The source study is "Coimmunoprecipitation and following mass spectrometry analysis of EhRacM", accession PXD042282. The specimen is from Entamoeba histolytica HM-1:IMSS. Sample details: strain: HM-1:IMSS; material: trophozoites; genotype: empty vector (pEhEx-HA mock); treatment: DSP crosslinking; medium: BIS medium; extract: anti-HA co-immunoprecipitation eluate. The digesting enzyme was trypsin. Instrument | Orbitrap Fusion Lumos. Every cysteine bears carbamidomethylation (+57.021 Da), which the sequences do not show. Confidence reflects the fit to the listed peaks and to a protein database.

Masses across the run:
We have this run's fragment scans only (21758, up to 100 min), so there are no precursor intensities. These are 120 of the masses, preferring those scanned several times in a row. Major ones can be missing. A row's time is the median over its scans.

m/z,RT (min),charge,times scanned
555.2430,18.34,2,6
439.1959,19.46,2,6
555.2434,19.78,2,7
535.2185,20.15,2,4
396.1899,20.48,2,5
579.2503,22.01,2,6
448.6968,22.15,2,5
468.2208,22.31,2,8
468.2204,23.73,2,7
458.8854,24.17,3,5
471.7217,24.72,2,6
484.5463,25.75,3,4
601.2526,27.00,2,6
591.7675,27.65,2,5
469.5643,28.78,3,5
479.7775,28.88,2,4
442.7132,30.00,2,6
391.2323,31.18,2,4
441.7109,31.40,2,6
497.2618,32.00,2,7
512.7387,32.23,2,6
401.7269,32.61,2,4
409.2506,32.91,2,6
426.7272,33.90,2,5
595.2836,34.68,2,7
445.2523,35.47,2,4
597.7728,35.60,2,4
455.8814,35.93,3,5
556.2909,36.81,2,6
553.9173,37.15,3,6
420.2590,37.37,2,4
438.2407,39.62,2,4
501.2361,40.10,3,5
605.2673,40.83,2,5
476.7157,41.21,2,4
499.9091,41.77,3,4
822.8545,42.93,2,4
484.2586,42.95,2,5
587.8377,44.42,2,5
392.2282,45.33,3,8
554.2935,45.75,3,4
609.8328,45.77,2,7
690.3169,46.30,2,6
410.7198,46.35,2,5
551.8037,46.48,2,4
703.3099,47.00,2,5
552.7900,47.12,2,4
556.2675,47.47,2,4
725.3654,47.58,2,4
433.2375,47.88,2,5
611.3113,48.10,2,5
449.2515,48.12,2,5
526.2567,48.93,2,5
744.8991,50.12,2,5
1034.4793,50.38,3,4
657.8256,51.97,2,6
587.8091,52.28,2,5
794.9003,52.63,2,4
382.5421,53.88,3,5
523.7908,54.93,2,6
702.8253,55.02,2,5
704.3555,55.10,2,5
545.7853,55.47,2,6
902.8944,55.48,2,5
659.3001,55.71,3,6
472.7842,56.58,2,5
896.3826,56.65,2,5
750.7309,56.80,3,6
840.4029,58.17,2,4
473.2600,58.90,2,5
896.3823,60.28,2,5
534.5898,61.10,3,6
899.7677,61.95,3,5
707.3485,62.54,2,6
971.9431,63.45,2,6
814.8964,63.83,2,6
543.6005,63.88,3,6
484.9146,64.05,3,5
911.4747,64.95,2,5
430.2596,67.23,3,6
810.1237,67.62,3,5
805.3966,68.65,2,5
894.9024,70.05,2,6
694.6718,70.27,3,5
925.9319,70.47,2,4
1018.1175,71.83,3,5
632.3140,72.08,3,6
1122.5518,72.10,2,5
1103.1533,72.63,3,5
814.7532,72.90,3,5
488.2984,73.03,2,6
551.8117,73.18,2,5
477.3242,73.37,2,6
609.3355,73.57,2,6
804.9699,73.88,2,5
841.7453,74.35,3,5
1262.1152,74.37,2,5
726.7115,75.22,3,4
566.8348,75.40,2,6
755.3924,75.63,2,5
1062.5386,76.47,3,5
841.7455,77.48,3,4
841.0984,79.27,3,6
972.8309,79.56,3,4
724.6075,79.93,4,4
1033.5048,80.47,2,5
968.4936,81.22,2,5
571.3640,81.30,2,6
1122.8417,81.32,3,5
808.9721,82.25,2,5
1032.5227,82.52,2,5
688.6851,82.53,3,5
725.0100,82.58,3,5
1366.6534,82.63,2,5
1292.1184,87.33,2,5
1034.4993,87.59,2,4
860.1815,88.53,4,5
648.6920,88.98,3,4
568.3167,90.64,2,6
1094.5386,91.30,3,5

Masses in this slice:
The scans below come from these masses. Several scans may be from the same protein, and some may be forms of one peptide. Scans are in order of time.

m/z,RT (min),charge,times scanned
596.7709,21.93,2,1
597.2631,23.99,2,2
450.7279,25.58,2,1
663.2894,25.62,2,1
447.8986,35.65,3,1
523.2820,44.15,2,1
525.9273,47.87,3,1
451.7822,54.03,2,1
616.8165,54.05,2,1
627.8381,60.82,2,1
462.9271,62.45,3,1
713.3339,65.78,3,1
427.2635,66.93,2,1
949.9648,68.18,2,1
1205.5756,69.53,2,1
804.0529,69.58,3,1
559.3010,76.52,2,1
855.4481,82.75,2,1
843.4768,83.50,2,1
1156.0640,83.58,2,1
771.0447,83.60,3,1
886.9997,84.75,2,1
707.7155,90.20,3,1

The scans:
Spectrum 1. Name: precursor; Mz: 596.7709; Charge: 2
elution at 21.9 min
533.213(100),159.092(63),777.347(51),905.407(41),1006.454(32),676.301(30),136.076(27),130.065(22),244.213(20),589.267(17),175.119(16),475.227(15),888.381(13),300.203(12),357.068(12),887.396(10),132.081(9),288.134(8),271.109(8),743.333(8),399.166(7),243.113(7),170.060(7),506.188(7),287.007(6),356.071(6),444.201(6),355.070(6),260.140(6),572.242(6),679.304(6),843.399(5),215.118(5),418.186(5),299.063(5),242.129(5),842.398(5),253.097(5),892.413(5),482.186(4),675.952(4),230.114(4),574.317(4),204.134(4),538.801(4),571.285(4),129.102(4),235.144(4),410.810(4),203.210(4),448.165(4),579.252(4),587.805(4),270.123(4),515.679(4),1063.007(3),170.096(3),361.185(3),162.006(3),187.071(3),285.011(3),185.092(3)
Ions assigned: 175.119 y1 +R, 361.185 y3 +AD, 475.227 y5 +GG, 589.267 y6 +N, 676.301 y7 +S, 777.347 y8 +T, 905.407 y9 +Q, 1006.454 y10 +T, 288.134 b2 +WT, 572.242 y6-NH3, 887.396 y9-H2O, 888.381 y9-NH3, 444.201 y9-H2O 2+, 270.123 b2-H2O, 399.166 b3-NH3, 260.140 a2, 187.071 AD internal, 230.114 TQ internal, 159.092 immonium W
Rank 1: WTQTSNGGADR (secure, 99%)
From: Calpain large subunit domain III containing protein (EHI_146330, C4M9C0)

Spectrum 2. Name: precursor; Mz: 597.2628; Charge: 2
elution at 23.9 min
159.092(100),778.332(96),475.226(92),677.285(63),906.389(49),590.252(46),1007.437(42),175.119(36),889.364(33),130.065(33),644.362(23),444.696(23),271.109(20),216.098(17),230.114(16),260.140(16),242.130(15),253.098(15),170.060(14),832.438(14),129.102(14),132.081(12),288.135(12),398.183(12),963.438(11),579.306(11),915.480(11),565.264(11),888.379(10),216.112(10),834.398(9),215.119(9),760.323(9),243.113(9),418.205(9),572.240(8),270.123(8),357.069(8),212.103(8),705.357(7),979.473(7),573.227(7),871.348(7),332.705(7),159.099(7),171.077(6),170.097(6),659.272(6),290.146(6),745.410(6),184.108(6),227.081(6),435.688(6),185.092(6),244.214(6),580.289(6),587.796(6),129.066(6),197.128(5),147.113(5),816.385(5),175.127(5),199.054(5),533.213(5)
Against scan 1, this peptide measures about 0.98 Da heavier. Shared peaks include scan 1's b2, y1 and y5. Shifted by that mass: scan 1's y6 to 590.252, y7 to 677.285, y8 to 778.332, y9 to 906.389, y10 to 1007.437.
Ions assigned: 175.119 y1 +R, 290.146 y2 +D, 418.205 y4 +GA, 475.226 y5 +G, 590.252 y6 +N(+0.98), 677.285 y7 +S, 778.332 y8 +T, 906.389 y9 +Q, 1007.437 y10 +T, 288.135 b2 +WT, 572.240 y6-H2O, 573.227 y6-NH3, 659.272 y7-H2O, 760.323 y8-H2O, 888.379 y9-H2O, 889.364 y9-NH3, 444.696 y9-H2O 2+, 270.123 b2-H2O, 398.183 b3-H2O, 260.140 a2, 129.066 GA internal, 212.103 TQ-H2O internal, 230.114 TQ internal, 159.092 immonium W
Rank 1: WTQTSN(+0.98)GGADR (secure, 99%)
From: Calpain large subunit domain III containing protein (EHI_146330, C4M9C0)

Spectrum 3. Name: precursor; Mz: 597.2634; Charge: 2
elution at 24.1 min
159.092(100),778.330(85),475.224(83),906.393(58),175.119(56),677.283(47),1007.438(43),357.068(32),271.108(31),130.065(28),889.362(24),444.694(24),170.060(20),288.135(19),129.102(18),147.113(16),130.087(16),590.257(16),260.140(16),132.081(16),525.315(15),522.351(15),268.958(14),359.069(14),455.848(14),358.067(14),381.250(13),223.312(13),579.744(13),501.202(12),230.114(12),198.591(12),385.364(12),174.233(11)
Same precursor as scan 2 and at about the same time. Shared peaks include scan 2's b2, y1, y5, y6, y7, y8, y9 and y10.
Ions assigned: 175.119 y1 +R, 475.224 y5, 590.257 y6 +N(+0.98), 677.283 y7 +S, 778.330 y8 +T, 906.393 y9 +Q, 1007.438 y10 +T, 288.135 b2 +WT, 889.362 y9-NH3, 444.694 y9-H2O 2+, 260.140 a2, 230.114 TQ internal, 159.092 immonium W
Rank 1: WTQTSN(+0.98)GGADR (secure, 99%)
From: Calpain large subunit domain III containing protein (EHI_146330, C4M9C0)

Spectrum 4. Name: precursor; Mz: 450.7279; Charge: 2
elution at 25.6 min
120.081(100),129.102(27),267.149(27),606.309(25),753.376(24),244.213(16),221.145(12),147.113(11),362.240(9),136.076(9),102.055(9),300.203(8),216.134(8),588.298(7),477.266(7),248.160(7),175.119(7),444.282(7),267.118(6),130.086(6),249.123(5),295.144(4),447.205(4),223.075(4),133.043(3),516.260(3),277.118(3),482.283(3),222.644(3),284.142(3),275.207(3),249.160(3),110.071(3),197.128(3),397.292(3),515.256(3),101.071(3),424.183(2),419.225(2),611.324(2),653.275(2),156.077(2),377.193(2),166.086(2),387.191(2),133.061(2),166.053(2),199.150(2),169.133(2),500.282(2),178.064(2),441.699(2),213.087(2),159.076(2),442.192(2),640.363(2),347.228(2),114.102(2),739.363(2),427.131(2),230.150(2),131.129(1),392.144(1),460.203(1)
Ions assigned: 147.113 y1 +K, 275.207 y2 +K, 362.240 y3 +S, 477.266 y4 +D, 606.309 y5 +E, 753.376 y6 +F, 377.193 y6 2+, 295.144 b2 +FF, 424.183 b3 +E, 129.102 y1-H2O, 130.086 y1-NH3, 588.298 y5-H2O, 267.149 a2, 216.134 SK internal, 249.123 FE-CO internal, 277.118 FE internal, 392.144 FED internal, 460.203 EDSK internal, 102.055 immonium E, 120.081 immonium F
Rank 1: FFEDSKK (secure, 99%)
From: Calpain large subunit domain III containing protein (EHI_146330, C4M9C0)

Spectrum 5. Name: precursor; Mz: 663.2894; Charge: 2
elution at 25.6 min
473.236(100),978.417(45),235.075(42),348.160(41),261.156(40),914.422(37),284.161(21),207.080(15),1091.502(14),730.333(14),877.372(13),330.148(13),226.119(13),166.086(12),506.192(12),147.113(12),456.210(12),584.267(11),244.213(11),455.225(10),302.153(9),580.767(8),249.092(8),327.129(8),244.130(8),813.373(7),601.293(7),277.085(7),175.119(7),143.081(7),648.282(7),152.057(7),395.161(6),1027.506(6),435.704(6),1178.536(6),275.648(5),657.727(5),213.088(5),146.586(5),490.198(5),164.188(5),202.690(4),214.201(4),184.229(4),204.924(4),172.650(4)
Ions assigned: 147.113 y1 +K, 261.156 y2 +N, 473.236 y4 +PD, 601.293 y5 +Q, 730.333 y6 +E, 877.372 y7 +M(+15.99), 978.417 y8 +T, 1091.502 y9 +I, 1178.536 y10 +S, 235.075 b2 +M(+15.99)S, 348.160 b3 +I, 244.130 y2-NH3, 455.225 y4-H2O, 456.210 y4-NH3, 584.267 y5-NH3, 813.373 y7-CH4SO, 914.422 y8-CH4SO, 1027.506 y9-CH4SO, 580.767 y10-H2O 2+, 284.161 b3-CH4SO, 330.148 b3-H2O, 207.080 a2, 213.088 PD internal, 226.119 QP internal, 249.092 TM(+15.99) internal, 277.085 M(+15.99)E internal, 327.129 PDN internal, 506.192 TM(+15.99)EQ internal
Rank 1: M(+15.99)SITM(+15.99)EQPDNK (secure, 99%)
From: Calpain large subunit domain III containing protein (EHI_146330, C4M9C0)

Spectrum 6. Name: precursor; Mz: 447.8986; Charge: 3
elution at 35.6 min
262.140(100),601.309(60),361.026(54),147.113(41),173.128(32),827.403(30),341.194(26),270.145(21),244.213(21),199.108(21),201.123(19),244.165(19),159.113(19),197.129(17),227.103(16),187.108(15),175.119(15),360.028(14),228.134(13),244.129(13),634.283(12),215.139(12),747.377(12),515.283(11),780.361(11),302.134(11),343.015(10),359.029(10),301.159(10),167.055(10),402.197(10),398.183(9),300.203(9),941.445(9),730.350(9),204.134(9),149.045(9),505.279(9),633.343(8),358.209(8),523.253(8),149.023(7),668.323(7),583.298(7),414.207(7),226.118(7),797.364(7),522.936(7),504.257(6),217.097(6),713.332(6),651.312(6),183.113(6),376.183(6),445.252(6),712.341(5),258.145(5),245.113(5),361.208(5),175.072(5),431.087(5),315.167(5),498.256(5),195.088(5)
Ions assigned: 147.113 y1 +K, 204.134 y2 +G, 341.194 y3 +H, 504.257 y4 +Y, 601.309 y5 +P, 301.159 y5 2+, 730.350 y6 +E, 827.403 y7 +P, 414.207 y7 2+, 941.445 y8 +N, 201.123 b2 +IS, 515.283 b5 +SIN, 187.108 y2-NH3, 712.341 y6-H2O, 713.332 y6-NH3, 183.113 b2-H2O, 270.145 b3-H2O, 498.256 b5-NH3, 173.128 a2, 315.167 SIN internal, 398.183 PYH internal, 402.197 SSIN internal
Rank 1: ISSINPEPYHGK (secure, 99%)
From: Calpain large subunit domain III containing protein (EHI_146330, C4M9C0)

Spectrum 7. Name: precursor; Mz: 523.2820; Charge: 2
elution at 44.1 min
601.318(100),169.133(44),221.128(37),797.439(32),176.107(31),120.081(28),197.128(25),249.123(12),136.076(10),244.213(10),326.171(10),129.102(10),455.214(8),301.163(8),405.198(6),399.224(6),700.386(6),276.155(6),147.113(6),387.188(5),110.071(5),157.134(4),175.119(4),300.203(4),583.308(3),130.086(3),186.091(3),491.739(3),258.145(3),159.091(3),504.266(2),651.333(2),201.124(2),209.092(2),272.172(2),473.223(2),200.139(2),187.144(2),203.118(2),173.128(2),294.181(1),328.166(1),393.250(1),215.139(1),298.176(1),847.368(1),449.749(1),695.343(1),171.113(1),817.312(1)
Ions assigned: 147.113 y1 +K, 276.155 y2 +E, 405.198 y3 +E, 504.266 y4 +V, 601.318 y5 +P, 301.163 y5 2+, 700.386 y6 +V, 797.439 y7 +P, 399.224 y7 2+, 449.749 y8 2+ +T, 249.123 b2 +FT, 129.102 y1-H2O, 130.086 y1-NH3, 258.145 y2-H2O, 387.188 y3-H2O, 583.308 y5-H2O, 328.166 b3-H2O, 221.128 a2, 169.133 PV-CO internal, 197.128 PV internal, 294.181 PVP internal, 298.176 TPV internal, 326.171 PVE internal, 393.250 PVPV internal, 455.214 PVEE internal, 651.333 PVPVEE internal, 120.081 immonium F
Rank 1: FTPVPVEEK (secure, 99%)
From: Calpain large subunit domain III containing protein (EHI_146330, C4M9C0)

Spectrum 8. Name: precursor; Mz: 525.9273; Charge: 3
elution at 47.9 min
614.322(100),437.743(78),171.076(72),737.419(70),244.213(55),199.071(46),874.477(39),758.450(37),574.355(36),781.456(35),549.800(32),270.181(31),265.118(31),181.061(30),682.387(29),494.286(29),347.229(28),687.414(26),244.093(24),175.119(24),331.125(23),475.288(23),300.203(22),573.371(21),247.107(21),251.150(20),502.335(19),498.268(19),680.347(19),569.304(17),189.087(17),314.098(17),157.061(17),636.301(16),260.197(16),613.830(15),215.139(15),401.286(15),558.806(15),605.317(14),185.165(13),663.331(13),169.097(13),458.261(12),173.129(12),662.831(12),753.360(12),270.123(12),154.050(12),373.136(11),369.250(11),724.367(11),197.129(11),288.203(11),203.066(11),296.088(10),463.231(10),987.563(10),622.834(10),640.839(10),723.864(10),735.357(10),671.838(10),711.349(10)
Ions assigned: 260.197 y2 +IK, 347.229 y3 +S, 475.288 y4 +Q, 574.355 y5 +V, 737.419 y6 +Y, 874.477 y7 +H, 437.743 y7 2+, 987.563 y8 +L, 494.286 y8 2+, 558.806 y9 2+ +E, 622.834 y10 2+ +Q, 680.347 y11 2+ +D, 723.864 y12 2+ +S, 458.261 y4-NH3, 549.800 y9-H2O 2+, 613.830 y10-H2O 2+, 614.322 y10-NH3 2+, 671.838 y11-NH3 2+, 199.071 b2-H2O, 314.098 b3-H2O, 189.087 a2, 203.066 SD internal, 244.093 DQ internal, 251.150 LH internal, 331.125 SDQ internal, 373.136 DQE internal, 724.367 y12 2+ 13C
Rank 1: ESDQELHYVQSIK (secure, 99%)
From: Calpain large subunit domain III containing protein (EHI_146330, C4M9C0)
Probably mixed in: EYANATLLR (2+), giving 175.119 y1, 288.203 y2, 401.286 y3, 502.335 y4, 573.371 y5, 687.414 y6, 758.450 y7

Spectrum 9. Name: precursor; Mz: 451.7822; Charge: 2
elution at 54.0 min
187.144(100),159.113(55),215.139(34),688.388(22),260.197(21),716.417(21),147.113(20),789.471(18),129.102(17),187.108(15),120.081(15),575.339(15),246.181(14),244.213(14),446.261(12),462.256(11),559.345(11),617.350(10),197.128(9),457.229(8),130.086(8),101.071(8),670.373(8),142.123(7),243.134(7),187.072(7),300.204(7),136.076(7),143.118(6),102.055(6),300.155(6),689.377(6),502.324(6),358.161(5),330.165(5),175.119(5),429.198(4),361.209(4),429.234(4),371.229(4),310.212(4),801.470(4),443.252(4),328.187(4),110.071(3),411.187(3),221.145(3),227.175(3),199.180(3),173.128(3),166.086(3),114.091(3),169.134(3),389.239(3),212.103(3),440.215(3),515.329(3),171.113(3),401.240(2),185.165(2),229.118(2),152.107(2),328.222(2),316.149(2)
Ions assigned: 147.113 y1 +K, 246.181 y2 +V, 361.209 y3 +D, 462.256 y4 +T, 575.339 y5 +L, 789.471 y7 +TI, 215.139 b2 +IT, 328.222 b3 +I, 129.102 y1-H2O, 130.086 y1-NH3, 197.128 b2-H2O, 310.212 b3-H2O, 187.144 a2, 316.149 TDV internal, 330.165 LTD internal, 429.234 LTDV internal, 443.252 ILTD internal
Rank 1: ITILTDVK (secure, 99%)
From: Calpain large subunit domain III containing protein (EHI_146330, C4M9C0)
Probably mixed in: SVVDIEIK (2+), giving 187.108 b2, 260.197 y2, 389.239 y3, 502.324 y4, 617.350 y5, 716.417 y6

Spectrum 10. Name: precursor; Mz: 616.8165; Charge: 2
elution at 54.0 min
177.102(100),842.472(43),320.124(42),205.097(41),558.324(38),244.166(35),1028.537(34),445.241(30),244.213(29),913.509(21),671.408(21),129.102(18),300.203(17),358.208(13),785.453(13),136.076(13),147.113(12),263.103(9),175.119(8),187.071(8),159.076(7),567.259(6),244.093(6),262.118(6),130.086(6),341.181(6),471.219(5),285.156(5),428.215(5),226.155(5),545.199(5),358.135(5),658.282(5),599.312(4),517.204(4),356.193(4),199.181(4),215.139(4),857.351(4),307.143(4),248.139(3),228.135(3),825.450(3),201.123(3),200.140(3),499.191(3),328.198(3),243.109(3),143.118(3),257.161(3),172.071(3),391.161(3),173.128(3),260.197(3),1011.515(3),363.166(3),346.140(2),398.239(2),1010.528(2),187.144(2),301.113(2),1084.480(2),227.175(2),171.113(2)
Ions assigned: 147.113 y1 +K, 244.166 y2 +P, 358.208 y3 +N, 445.241 y4 +S, 558.324 y5 +I, 671.408 y6 +I, 785.453 y7 +N, 842.472 y8 +G, 913.509 y9 +A, 1028.537 y10 +D, 205.097 b2 +GF, 320.124 b3 +D, 391.161 b4 +A, 129.102 y1-H2O, 130.086 y1-NH3, 226.155 y2-H2O, 341.181 y3-NH3, 428.215 y4-NH3, 825.450 y8-NH3, 1010.528 y10-H2O, 1011.515 y10-NH3, 545.199 b6-NH3, 658.282 b7-NH3, 177.102 a2, 363.166 a4, 159.076 DA-CO internal, 172.071 GN internal, 173.128 IS-CO internal, 187.071 DA internal, 199.181 II-CO internal, 200.140 NI-CO internal, 201.123 IS internal, 227.175 II internal, 228.135 NI internal, 243.109 AGN internal, 244.093 DAG internal, 263.103 FD internal, 285.156 GNI internal, 356.193 AGNI internal, 358.135 DAGN internal, 398.239 GNII internal
Rank 1: GFDAGNIISNPK (secure, 99%)
From: Calpain large subunit domain III containing protein (EHI_146330, C4M9C0)

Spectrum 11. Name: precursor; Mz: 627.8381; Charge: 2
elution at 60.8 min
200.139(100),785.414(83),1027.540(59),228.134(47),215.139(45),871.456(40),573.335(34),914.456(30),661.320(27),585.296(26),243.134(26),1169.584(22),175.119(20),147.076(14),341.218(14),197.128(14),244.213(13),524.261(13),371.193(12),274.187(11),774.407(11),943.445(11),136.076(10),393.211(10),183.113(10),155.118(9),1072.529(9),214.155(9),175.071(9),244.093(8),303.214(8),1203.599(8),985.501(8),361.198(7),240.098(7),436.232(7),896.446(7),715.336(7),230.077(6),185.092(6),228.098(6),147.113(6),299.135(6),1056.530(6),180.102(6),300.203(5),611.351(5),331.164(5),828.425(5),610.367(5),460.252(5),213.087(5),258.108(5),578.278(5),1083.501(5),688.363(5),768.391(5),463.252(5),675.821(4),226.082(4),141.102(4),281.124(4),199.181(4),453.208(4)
Ions assigned: 175.119 y1 +R, 274.187 y2 +V, 460.252 y4 +GE, 573.335 y5 +I, 688.363 y6 +D, 785.414 y7 +P, 393.211 y7 2+, 914.456 y8 +E, 1027.540 y9 +L, 228.134 b2 +NI, 341.218 b3 +L, 768.391 y7-NH3, 896.446 y8-H2O, 200.139 a2, 185.092 PD-CO internal, 213.087 PD internal
Rank 1: NILEPDIGEVR (secure, 99%)
From: Calpain large subunit domain III containing protein (EHI_146330, C4M9C0)
Probably mixed in: LEQINDPSNPIHYWR (3+), giving 243.134 b2, 361.198 y2, 371.193 b3, 524.261 y3, 661.320 y4, 774.407 y5, 871.456 y6, 985.501 y7, 1072.529 y8, 1169.584 y9

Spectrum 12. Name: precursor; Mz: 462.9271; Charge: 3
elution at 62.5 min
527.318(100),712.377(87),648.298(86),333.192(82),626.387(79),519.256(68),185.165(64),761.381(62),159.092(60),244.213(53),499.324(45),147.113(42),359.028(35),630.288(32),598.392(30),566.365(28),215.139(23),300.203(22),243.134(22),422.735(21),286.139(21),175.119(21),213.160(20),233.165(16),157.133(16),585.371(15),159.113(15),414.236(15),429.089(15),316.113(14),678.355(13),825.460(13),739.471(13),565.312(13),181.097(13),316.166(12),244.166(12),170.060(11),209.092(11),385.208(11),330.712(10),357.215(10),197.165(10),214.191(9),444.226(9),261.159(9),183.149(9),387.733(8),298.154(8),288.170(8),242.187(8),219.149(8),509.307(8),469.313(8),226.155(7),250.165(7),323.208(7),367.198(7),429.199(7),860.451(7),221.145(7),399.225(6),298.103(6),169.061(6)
Ions assigned: 147.113 y1 +K, 333.192 y2 +W, 519.256 y4 +GE, 648.298 y5 +E, 761.381 y6 +L, 860.451 y7 +V, 242.187 b2 +KL, 357.215 b3 +D, 414.236 b4 +G, 527.318 b5 +I, 626.387 b6 +V, 739.471 b7 +L, 316.166 y2-NH3, 444.226 y3-H2O, 630.288 y5-H2O, 509.307 b5-H2O, 214.191 a2, 499.324 a5, 598.392 a6, 185.165 IV-CO internal, 213.160 IV internal, 215.139 LE-CO internal, 243.134 LE internal, 286.139 LDG internal, 298.103 EGE-H2O internal, 316.113 EGE internal, 385.208 DGIV internal, 399.225 LDGI internal, 429.199 LEGE internal, 159.092 immonium W
Rank 1: KLDGIVLEGEWK (secure, 99%)
From: Calpain large subunit domain III containing protein (EHI_146330, C4M9C0)

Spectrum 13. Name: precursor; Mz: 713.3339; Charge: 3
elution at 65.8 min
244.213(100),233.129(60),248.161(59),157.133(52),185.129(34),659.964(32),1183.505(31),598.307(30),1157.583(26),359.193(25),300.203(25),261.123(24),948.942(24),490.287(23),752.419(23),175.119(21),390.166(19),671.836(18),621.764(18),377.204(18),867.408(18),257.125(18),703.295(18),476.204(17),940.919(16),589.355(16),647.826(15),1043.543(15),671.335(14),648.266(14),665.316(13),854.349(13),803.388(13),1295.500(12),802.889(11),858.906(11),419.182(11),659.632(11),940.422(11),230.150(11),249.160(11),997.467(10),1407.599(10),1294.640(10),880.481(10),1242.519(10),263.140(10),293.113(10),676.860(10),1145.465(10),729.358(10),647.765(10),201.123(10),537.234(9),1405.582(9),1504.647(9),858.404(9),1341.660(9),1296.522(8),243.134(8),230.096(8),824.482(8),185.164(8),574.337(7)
Ions assigned: 248.161 y2 +TK, 377.204 y3 +E, 490.287 y4 +I, 589.355 y5 +V, 752.419 y6 +Y, 880.481 y7 +Q, 1043.543 y8 +Y, 1157.583 y9 +N, 1294.640 y10 +H, 647.826 y10 2+, 729.358 y11 2+ +Y, 802.889 y12 2+ +F, 867.408 y13 2+ +E, 948.942 y14 2+ +Y, 997.467 y15 2+ +P, 665.316 y15 3+, 230.150 y2-H2O, 359.193 y3-H2O, 858.404 y13-H2O 2+, 858.906 y13-NH3 2+, 940.422 y14-NH3 2+, 390.166 PYE internal, 537.234 PYEF internal, 803.388 y12 2+ 13C, 940.919 y14-NH3 2+ 13C
Rank 1: GSPYEFYHNYQYVIETK (secure, 99%)
From: Calpain large subunit domain III containing protein (EHI_146330, C4M9C0)

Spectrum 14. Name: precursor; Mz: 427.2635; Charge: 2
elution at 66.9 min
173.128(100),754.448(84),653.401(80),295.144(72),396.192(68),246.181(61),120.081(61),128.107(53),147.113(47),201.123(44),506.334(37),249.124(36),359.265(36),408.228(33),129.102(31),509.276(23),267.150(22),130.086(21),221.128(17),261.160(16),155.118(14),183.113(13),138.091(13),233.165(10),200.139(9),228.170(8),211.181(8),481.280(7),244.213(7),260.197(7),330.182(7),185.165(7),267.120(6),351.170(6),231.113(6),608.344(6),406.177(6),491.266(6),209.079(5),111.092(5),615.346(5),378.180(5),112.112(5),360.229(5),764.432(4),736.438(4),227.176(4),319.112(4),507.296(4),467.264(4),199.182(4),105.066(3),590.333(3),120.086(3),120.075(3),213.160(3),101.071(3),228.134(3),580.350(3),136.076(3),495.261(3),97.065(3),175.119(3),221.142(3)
Ions assigned: 147.113 y1 +K, 246.181 y2 +V, 359.265 y3 +I, 506.334 y4 +F, 653.401 y5 +F, 754.448 y6 +T, 201.123 b2 +VT, 495.261 b4 +FF, 608.344 b5 +I, 129.102 y1-H2O, 130.086 y1-NH3, 228.170 y2-H2O, 736.438 y6-H2O, 183.113 b2-H2O, 330.182 b3-H2O, 590.333 b5-H2O, 173.128 a2, 467.264 a4, 580.350 a5, 185.165 IV-CO internal, 213.160 IV internal, 221.128 TF-CO internal, 231.113 TF-H2O internal, 233.165 FI-CO internal, 249.124 TF internal, 261.160 FI internal, 267.150 FF-CO internal, 295.144 FF internal, 360.229 FIV internal, 378.180 TFF-H2O internal, 396.192 TFF internal, 408.228 FFI internal, 507.296 FFIV internal, 509.276 TFFI internal, 120.081 immonium F
Rank 1: VTFFIVK (secure, 99%)
From: Calpain large subunit domain III containing protein (EHI_146330, C4M9C0)

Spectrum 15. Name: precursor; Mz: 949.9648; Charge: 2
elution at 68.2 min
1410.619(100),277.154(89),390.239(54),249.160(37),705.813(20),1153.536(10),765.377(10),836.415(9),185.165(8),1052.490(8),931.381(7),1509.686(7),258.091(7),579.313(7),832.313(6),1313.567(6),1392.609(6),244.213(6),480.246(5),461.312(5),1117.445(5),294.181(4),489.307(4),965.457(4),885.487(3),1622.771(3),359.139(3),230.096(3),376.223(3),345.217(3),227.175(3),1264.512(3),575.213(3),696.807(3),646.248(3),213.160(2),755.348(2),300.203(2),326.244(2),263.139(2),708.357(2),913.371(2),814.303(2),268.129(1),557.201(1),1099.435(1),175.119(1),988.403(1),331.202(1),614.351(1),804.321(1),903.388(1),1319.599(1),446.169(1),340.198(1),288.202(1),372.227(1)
Ions assigned: 294.181 y2 +FK, 480.246 y4 +GE, 579.313 y5 +V, 708.357 y6 +E, 765.377 y7 +G, 836.415 y8 +A, 965.457 y9 +E, 1052.490 y10 +S, 1153.536 y11 +T, 1313.567 y12 +C, 1410.619 y13 +P, 705.813 y13 2+, 1509.686 y14 +V, 755.348 y14 2+, 1622.771 y15 +L, 277.154 b2 +YI, 390.239 b3 +L, 489.307 b4 +V, 1392.609 y13-H2O, 696.807 y13-H2O 2+, 372.227 b3-H2O, 249.160 a2, 461.312 a4, 185.165 LV-CO internal, 213.160 LV internal, 227.175 IL internal, 230.096 PC-CO internal, 258.091 PC internal, 326.244 ILV internal, 359.139 PCT internal, 446.169 PCTS internal, 575.213 PCTSE internal, 646.248 PCTSEA internal
Rank 1: YILVPCTSEAGEVGEFK (secure, 99%)
From: Calpain large subunit domain III containing protein (EHI_146330, C4M9C0)

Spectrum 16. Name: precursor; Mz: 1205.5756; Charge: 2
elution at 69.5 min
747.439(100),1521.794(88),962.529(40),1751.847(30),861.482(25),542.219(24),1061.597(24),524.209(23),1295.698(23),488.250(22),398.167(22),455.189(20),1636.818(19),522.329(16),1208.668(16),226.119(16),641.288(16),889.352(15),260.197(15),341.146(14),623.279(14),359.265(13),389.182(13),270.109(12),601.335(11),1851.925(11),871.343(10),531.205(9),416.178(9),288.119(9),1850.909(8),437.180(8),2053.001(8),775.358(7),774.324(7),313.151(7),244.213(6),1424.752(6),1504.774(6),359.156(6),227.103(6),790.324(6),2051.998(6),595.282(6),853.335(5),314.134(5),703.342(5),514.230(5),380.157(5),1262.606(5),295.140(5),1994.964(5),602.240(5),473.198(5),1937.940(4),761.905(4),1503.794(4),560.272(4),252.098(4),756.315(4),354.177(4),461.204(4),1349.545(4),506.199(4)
Ions assigned: 260.197 y2 +IK, 359.265 y3 +V, 522.329 y4 +Y, 747.439 y6 +PQ, 861.482 y7 +N, 962.529 y8 +T, 1061.597 y9 +V, 1208.668 y10 +F, 1295.698 y11 +S, 1424.752 y12 +E, 1521.794 y13 +P, 1636.818 y14 +D, 1751.847 y15 +D, 1850.909 y16 +V, 1937.940 y17 +S, 1994.964 y18 +G, 2051.998 y19 +G, 288.119 b3 +EGT, 359.156 b4 +A, 416.178 b5 +G, 473.198 b6 +G, 774.324 b9 +SVD, 889.352 b10 +D, 1349.545 b14, 1503.794 y13-H2O, 1504.774 y13-NH3, 270.109 b3-H2O, 341.146 b4-H2O, 398.167 b5-H2O, 455.189 b6-H2O, 542.219 b7-H2O, 641.288 b8-H2O, 756.315 b9-H2O, 871.343 b10-H2O, 226.119 PQ internal, 227.103 PE internal, 295.140 TNP-H2O internal, 313.151 TNP internal, 314.134 PES internal, 389.182 PQY internal, 461.204 PESF internal, 488.250 PQYV internal, 560.272 PESFV internal, 601.335 PQYVI internal, 1851.925 y16 13C, 2053.001 y19 13C
Rank 1: EGTAGGSVDDPESFVTNPQYVIK (secure, 99%)
From: Calpain large subunit domain III containing protein (EHI_146330, C4M9C0)

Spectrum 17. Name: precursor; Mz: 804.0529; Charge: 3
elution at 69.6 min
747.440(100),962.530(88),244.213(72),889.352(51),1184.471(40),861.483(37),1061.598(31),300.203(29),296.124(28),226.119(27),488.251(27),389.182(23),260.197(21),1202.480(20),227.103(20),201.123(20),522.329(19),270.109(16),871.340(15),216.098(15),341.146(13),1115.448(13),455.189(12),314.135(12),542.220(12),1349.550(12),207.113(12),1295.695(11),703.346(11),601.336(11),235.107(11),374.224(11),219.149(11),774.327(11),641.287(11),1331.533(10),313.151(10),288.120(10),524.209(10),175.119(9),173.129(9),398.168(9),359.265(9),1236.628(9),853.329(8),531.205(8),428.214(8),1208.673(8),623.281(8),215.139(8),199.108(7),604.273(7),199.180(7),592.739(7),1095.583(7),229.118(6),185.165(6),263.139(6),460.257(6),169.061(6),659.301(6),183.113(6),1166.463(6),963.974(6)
The same neutral mass as scan 16, at another charge and at about the same time. Shared peaks include scan 16's y3, y4, y6, y7, y8, y9, y10 and y11.
Ions assigned: 260.197 y2 +IK, 359.265 y3 +V, 522.329 y4 +Y, 747.440 y6 +PQ, 374.224 y6 2+, 861.483 y7 +N, 962.530 y8 +T, 1061.598 y9 +V, 1208.673 y10 +F, 1295.695 y11 +S, 288.120 b3 +EGT, 659.301 b8, 774.327 b9 +D, 889.352 b10 +D, 1115.448 b12 +PE, 1202.480 b13 +S, 1349.550 b14 +F, 169.061 b2-H2O, 270.109 b3-H2O, 341.146 b4-H2O, 398.168 b5-H2O, 455.189 b6-H2O, 542.220 b7-H2O, 641.287 b8-H2O, 871.340 b10-H2O, 1184.471 b13-H2O, 1331.533 b14-H2O, 173.129 VT-CO internal, 183.113 VT-H2O internal, 199.108 PE-CO internal, 201.123 VT internal, 207.113 SF-CO internal, 216.098 TN internal, 226.119 PQ internal, 227.103 PE internal, 235.107 SF internal, 263.139 YV internal, 296.124 PES-H2O internal, 313.151 TNP internal, 314.135 PES internal, 389.182 PQY internal, 488.251 PQYV internal, 601.336 PQYVI internal
Rank 1: EGTAGGSVDDPESFVTNPQYVIK (secure, 99%)
From: Calpain large subunit domain III containing protein (EHI_146330, C4M9C0)

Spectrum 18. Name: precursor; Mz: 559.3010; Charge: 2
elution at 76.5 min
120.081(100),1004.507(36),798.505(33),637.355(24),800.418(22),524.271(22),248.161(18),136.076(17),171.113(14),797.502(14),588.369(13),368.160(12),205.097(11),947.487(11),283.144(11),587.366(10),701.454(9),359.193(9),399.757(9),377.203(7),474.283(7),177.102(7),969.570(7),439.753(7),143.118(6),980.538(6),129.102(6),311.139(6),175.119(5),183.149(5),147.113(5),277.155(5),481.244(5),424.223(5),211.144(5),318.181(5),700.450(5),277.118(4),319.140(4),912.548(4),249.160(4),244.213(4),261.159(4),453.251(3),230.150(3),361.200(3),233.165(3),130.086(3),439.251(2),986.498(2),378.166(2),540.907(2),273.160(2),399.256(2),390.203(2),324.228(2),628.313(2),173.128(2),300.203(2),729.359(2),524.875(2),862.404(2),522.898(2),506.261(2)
Ions assigned: 147.113 y1 +K, 248.161 y2 +T, 377.203 y3 +E, 524.271 y4 +F, 637.355 y5 +L, 800.418 y6 +Y, 947.487 y7 +F, 1004.507 y8 +G, 171.113 b2 +IG, 318.181 b3 +F, 481.244 b4 +Y, 129.102 y1-H2O, 130.086 y1-NH3, 230.150 y2-H2O, 359.193 y3-H2O, 506.261 y4-H2O, 986.498 y8-H2O, 143.118 a2, 453.251 a4, 233.165 LF-CO internal, 249.160 YL-CO internal, 261.159 LF internal, 277.118 FE internal, 277.155 YL internal, 283.144 FY-CO internal, 311.139 FY internal, 368.160 GFY internal, 378.166 FET internal, 390.203 LFE internal, 424.223 FYL internal, 120.081 immonium F, 136.076 immonium Y
Rank 1: IGFYLFETK (secure, 99%)
From: Calpain large subunit domain III containing protein (EHI_146330, C4M9C0)
Probably mixed in: FGNPLIIWR (2+), giving 175.119 y1, 205.097 b2, 319.140 b3, 361.200 y2, 474.283 y3, 587.366 y4, 700.450 y5, 797.502 y6

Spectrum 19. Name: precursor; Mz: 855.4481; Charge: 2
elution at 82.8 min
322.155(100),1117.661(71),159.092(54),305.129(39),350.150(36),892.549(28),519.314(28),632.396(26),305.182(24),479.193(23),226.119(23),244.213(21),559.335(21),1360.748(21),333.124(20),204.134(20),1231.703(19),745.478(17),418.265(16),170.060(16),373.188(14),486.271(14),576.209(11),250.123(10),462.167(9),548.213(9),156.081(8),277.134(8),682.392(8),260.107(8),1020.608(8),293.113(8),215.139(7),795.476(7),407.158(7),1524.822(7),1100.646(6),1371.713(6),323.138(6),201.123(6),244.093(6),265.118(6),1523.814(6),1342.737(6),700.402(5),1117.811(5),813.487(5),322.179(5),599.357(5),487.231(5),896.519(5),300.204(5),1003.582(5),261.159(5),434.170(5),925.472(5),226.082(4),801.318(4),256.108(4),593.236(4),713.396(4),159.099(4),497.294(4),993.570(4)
Ions assigned: 204.134 y2 +GK, 305.182 y3 +T, 418.265 y4 +L, 519.314 y5 +T, 632.396 y6 +L, 745.478 y7 +L, 892.549 y8 +F, 1020.608 y9 +Q, 1117.661 y10 +P, 559.335 y10 2+, 1231.703 y11 +N, 1360.748 y12 +E, 1523.814 y13 +Y, 350.150 b2 +WY, 479.193 b3 +E, 593.236 b4 +N, 1003.582 y9-NH3, 1342.737 y12-H2O, 576.209 b4-NH3, 801.318 b6-NH3, 322.155 a2, 215.139 LT internal, 226.082 EN-H2O internal, 226.119 PQ internal, 244.093 EN internal, 261.159 FL internal, 265.118 YE-CO internal, 293.113 YE internal, 373.188 PQF internal, 407.158 YEN internal, 486.271 PQFL internal, 487.231 NPQF internal, 599.357 PQFLL internal, 700.402 PQFLLT internal, 159.092 immonium W, 1524.822 y13 13C
Rank 1: WYENPQFLLTLTGK (secure, 99%)
From: Calpain large subunit domain III containing protein (EHI_146330, C4M9C0)

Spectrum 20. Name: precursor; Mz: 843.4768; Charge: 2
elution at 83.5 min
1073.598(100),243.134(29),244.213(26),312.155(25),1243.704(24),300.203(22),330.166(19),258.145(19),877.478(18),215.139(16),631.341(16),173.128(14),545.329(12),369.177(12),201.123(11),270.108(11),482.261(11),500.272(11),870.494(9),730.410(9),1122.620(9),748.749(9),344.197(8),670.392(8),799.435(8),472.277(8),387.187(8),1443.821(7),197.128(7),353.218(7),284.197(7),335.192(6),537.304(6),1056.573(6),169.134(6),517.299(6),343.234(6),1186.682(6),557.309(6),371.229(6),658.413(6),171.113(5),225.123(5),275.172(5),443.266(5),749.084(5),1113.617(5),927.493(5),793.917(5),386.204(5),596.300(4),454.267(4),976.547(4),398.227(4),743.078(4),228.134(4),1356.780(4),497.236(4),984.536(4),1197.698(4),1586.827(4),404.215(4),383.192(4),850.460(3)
Ions assigned: 275.172 y2 +QK, 404.215 y3 +E, 517.299 y4 +L, 631.341 y5 +N, 730.410 y6 +V, 877.478 y7 +F, 976.547 y8 +V, 1073.598 y9 +P, 537.304 y9 2+, 1186.682 y10 +L, 1243.704 y11 +G, 1356.780 y12 +I, 1443.821 y13 +S, 243.134 b2 +IE, 330.166 b3 +S, 500.272 b5 +IG, 258.145 y2-NH3, 386.204 y3-H2O, 387.187 y3-NH3, 1056.573 y9-NH3, 225.123 b2-H2O, 312.155 b3-H2O, 482.261 b5-H2O, 215.139 a2, 472.277 a5, 169.134 PV-CO internal, 171.113 IG internal, 173.128 SI-CO internal, 197.128 PV internal, 201.123 SI internal, 228.134 NL internal, 284.197 IGL internal, 344.197 PVF internal, 371.229 SIGL internal, 443.266 PVFV internal, 557.309 PVFVN internal, 670.392 PVFVNL internal
Rank 1: IESIGLPVFVNLEQK (secure, 99%)
From: Calpain large subunit domain III containing protein (EHI_146330, C4M9C0)

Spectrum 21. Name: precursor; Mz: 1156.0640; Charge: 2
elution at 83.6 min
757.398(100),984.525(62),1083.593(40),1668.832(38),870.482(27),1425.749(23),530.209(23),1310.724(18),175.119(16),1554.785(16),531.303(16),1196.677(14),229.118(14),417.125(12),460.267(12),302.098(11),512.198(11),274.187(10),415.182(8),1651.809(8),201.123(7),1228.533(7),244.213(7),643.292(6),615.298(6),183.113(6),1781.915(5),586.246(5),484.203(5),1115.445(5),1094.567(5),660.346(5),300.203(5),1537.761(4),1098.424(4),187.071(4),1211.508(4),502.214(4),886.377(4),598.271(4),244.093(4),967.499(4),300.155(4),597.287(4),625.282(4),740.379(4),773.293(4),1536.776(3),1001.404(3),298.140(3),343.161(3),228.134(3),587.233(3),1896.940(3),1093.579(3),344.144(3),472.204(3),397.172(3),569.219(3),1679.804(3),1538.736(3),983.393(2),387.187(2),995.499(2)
Ions assigned: 175.119 y1 +R, 274.187 y2 +V, 460.267 y3 +W, 531.303 y4 +A, 660.346 y5 +E, 757.398 y6 +P, 870.482 y7 +L, 984.525 y8 +N, 1083.593 y9 +V, 1196.677 y10 +L, 1310.724 y11 +N, 1425.749 y12 +D, 1554.785 y13 +E, 1668.832 y14 +N, 1781.915 y15 +I, 1896.940 y16 +D, 229.118 b2 +LD, 300.155 b3 +A, 415.182 b4 +D, 530.209 b5 +D, 643.292 b6 +I, 886.377 b8 +NE, 1001.404 b9 +D, 1115.445 b10 +N, 1228.533 b11 +L, 740.379 y6-NH3, 967.499 y8-NH3, 1536.776 y13-H2O, 1537.761 y13-NH3, 397.172 b4-H2O, 512.198 b5-H2O, 625.282 b6-H2O, 983.393 b9-H2O, 1098.424 b10-NH3, 1211.508 b11-NH3, 201.123 a2, 387.187 a4, 502.214 a5, 615.298 a6, 187.071 DA internal, 228.134 IN internal, 244.093 NE internal, 298.140 PEA internal, 302.098 DAD internal, 343.161 DIN internal, 344.144 DDI internal, 417.125 DADD internal, 472.204 DINE internal
Rank 1: LDADDINEDNLVNLPEAWVR (secure, 99%)
From: Calpain large subunit domain III containing protein (EHI_146330, C4M9C0)

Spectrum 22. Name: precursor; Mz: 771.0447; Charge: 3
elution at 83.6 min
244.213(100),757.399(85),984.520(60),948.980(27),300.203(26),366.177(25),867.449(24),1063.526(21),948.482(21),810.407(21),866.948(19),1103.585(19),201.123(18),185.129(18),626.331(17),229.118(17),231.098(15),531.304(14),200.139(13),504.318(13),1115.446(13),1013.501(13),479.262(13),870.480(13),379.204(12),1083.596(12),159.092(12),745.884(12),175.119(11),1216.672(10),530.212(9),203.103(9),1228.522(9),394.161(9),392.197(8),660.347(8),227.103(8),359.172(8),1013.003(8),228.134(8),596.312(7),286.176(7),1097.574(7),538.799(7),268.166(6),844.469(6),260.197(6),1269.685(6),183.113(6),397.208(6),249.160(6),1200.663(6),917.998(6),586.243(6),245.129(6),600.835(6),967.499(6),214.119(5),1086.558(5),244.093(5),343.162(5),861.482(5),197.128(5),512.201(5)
The same neutral mass as scan 21, in a different charge state and at about the same time. The peaks in common include scan 21's b11, y1, y4, y5, y6, y7, y8 and y9.
Ions assigned: 175.119 y1 +R, 531.304 y4 +AWV, 660.347 y5 +E, 757.399 y6 +P, 379.204 y6 2+, 870.480 y7 +L, 984.520 y8 +N, 1083.596 y9 +V, 948.980 y16 2+, 229.118 b2 +LD, 530.212 b5 +ADD, 1115.446 b10, 1228.522 b11 +L, 967.499 y8-NH3, 512.201 b5-H2O, 201.123 a2, 343.162 DIN internal, 159.092 immonium W
Rank 1: LDADDINEDNLVNLPEAWVR (secure, 99%)
From: Calpain large subunit domain III containing protein (EHI_146330, C4M9C0)

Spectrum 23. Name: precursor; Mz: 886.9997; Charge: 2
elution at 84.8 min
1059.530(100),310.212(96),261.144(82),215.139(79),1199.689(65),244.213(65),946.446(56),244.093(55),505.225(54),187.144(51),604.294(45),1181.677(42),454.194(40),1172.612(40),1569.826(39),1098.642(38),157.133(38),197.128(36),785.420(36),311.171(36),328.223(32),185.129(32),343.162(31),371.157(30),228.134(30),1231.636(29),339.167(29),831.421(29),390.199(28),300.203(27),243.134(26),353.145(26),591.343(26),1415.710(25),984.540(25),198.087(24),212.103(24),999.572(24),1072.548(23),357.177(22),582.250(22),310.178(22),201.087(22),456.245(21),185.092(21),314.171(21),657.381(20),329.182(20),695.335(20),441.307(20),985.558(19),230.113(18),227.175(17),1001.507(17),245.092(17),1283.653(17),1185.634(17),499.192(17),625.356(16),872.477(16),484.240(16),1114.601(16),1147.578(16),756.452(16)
Relative to scan 9, this peptide measures about 870.43 Da heavier. Shared peaks include that scan's b2 and b3. Shifted by that mass: that scan's y3 to 1231.636 (y11 here).
Ions assigned: 261.144 y2 +LE, 1231.636 y11, 215.139 b2 +IT, 328.223 b3 +I, 441.307 b4 +L, 657.381 b6 +TD, 756.452 b7 +V, 999.572 b9 +KD, 1098.642 b10 +V, 1199.689 b11 +T, 243.134 y2-H2O, 314.171 y3-H2O, 197.128 b2-H2O, 310.212 b3-H2O, 1181.677 b11-H2O, 591.343 b11-H2O 2+, 187.144 a2
Rank 1: ITILTDVKDVTIEALE (secure, 99%)
From: Calpain large subunit domain III containing protein (EHI_146330, C4M9C0)

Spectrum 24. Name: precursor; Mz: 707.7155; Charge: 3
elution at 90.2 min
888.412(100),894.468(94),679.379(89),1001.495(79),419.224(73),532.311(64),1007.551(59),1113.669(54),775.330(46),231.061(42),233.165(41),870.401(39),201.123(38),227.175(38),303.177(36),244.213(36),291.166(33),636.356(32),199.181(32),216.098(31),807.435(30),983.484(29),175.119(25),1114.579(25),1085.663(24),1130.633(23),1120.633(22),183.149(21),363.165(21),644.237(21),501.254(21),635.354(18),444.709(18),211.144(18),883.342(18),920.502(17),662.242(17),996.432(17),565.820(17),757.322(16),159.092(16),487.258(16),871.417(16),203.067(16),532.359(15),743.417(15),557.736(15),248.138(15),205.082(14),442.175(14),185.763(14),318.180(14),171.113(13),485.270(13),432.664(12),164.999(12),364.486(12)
Ions assigned: 291.166 y3 +SGK, 419.224 y5 +GA, 532.311 y6 +I, 679.379 y7 +F, 807.435 y8 +Q, 894.468 y9 +S, 1007.551 y10 +L, 1120.633 y11 +L, 662.242 b5, 775.330 b6 +I, 888.412 b7 +I, 444.709 b7 2+, 1001.495 b8 +I, 501.254 b8 2+, 1114.579 b9 +L, 644.237 b5-H2O, 757.322 b6-H2O, 870.401 b7-H2O, 983.484 b8-H2O, 171.113 IG internal, 199.181 II-CO internal, 201.123 LS internal, 216.098 SQ internal, 227.175 II internal, 318.180 FIG internal, 363.165 SQF internal
Rank 1: EECKDIIILLSQFIGASGK (secure, 99%)
From: Calpain large subunit domain III containing protein (EHI_146330, C4M9C0)

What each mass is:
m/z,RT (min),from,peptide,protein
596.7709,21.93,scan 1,WTQTSNGGADR,Calpain large subunit domain III containing protein (C4M9C0)
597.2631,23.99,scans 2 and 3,WTQTSN(+0.98)GGADR,Calpain large subunit domain III containing protein (C4M9C0)
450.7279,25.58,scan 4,FFEDSKK,Calpain large subunit domain III containing protein (C4M9C0)
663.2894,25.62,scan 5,M(+15.99)SITM(+15.99)EQPDNK,Calpain large subunit domain III containing protein (C4M9C0)
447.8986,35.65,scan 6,ISSINPEPYHGK,Calpain large subunit domain III containing protein (C4M9C0)
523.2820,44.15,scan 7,FTPVPVEEK,Calpain large subunit domain III containing protein (C4M9C0)
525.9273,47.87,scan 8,ESDQELHYVQSIK,Calpain large subunit domain III containing protein (C4M9C0)
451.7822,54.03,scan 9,ITILTDVK,Calpain large subunit domain III containing protein (C4M9C0)
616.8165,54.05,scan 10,GFDAGNIISNPK,Calpain large subunit domain III containing protein (C4M9C0)
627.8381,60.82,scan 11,NILEPDIGEVR,Calpain large subunit domain III containing protein (C4M9C0)
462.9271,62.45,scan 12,KLDGIVLEGEWK,Calpain large subunit domain III containing protein (C4M9C0)
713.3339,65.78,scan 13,GSPYEFYHNYQYVIETK,Calpain large subunit domain III containing protein (C4M9C0)
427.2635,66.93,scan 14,VTFFIVK,Calpain large subunit domain III containing protein (C4M9C0)
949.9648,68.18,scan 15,YILVPCTSEAGEVGEFK,Calpain large subunit domain III containing protein (C4M9C0)
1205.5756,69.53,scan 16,EGTAGGSVDDPESFVTNPQYVIK,Calpain large subunit domain III containing protein (C4M9C0)
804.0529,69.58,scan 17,EGTAGGSVDDPESFVTNPQYVIK,Calpain large subunit domain III containing protein (C4M9C0)
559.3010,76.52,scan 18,IGFYLFETK,Calpain large subunit domain III containing protein (C4M9C0)
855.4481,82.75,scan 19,WYENPQFLLTLTGK,Calpain large subunit domain III containing protein (C4M9C0)
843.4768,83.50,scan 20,IESIGLPVFVNLEQK,Calpain large subunit domain III containing protein (C4M9C0)
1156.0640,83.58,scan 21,LDADDINEDNLVNLPEAWVR,Calpain large subunit domain III containing protein (C4M9C0)
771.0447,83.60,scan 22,LDADDINEDNLVNLPEAWVR,Calpain large subunit domain III containing protein (C4M9C0)
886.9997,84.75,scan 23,ITILTDVKDVTIEALE,Calpain large subunit domain III containing protein (C4M9C0)
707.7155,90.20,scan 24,EECKDIIILLSQFIGASGK,Calpain large subunit domain III containing protein (C4M9C0)

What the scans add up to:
- Scans 1, 2, 3, 4, 5, 6, 7, 8, 9, 10, 11, 12, 13, 14, 15, 16, 17, 18, 19, 20, 21, 22, 23 and 24: 20 peptides of Calpain large subunit domain III containing protein (EHI_146330, C4M9C0). These scans cover residues 100-112, 116-126, 155-175, 177-202, 218-224, 280-291, 317-351, 356-366, 369-377, 413-429, 460-482, 488-541 and 576-591 of its 591 residues.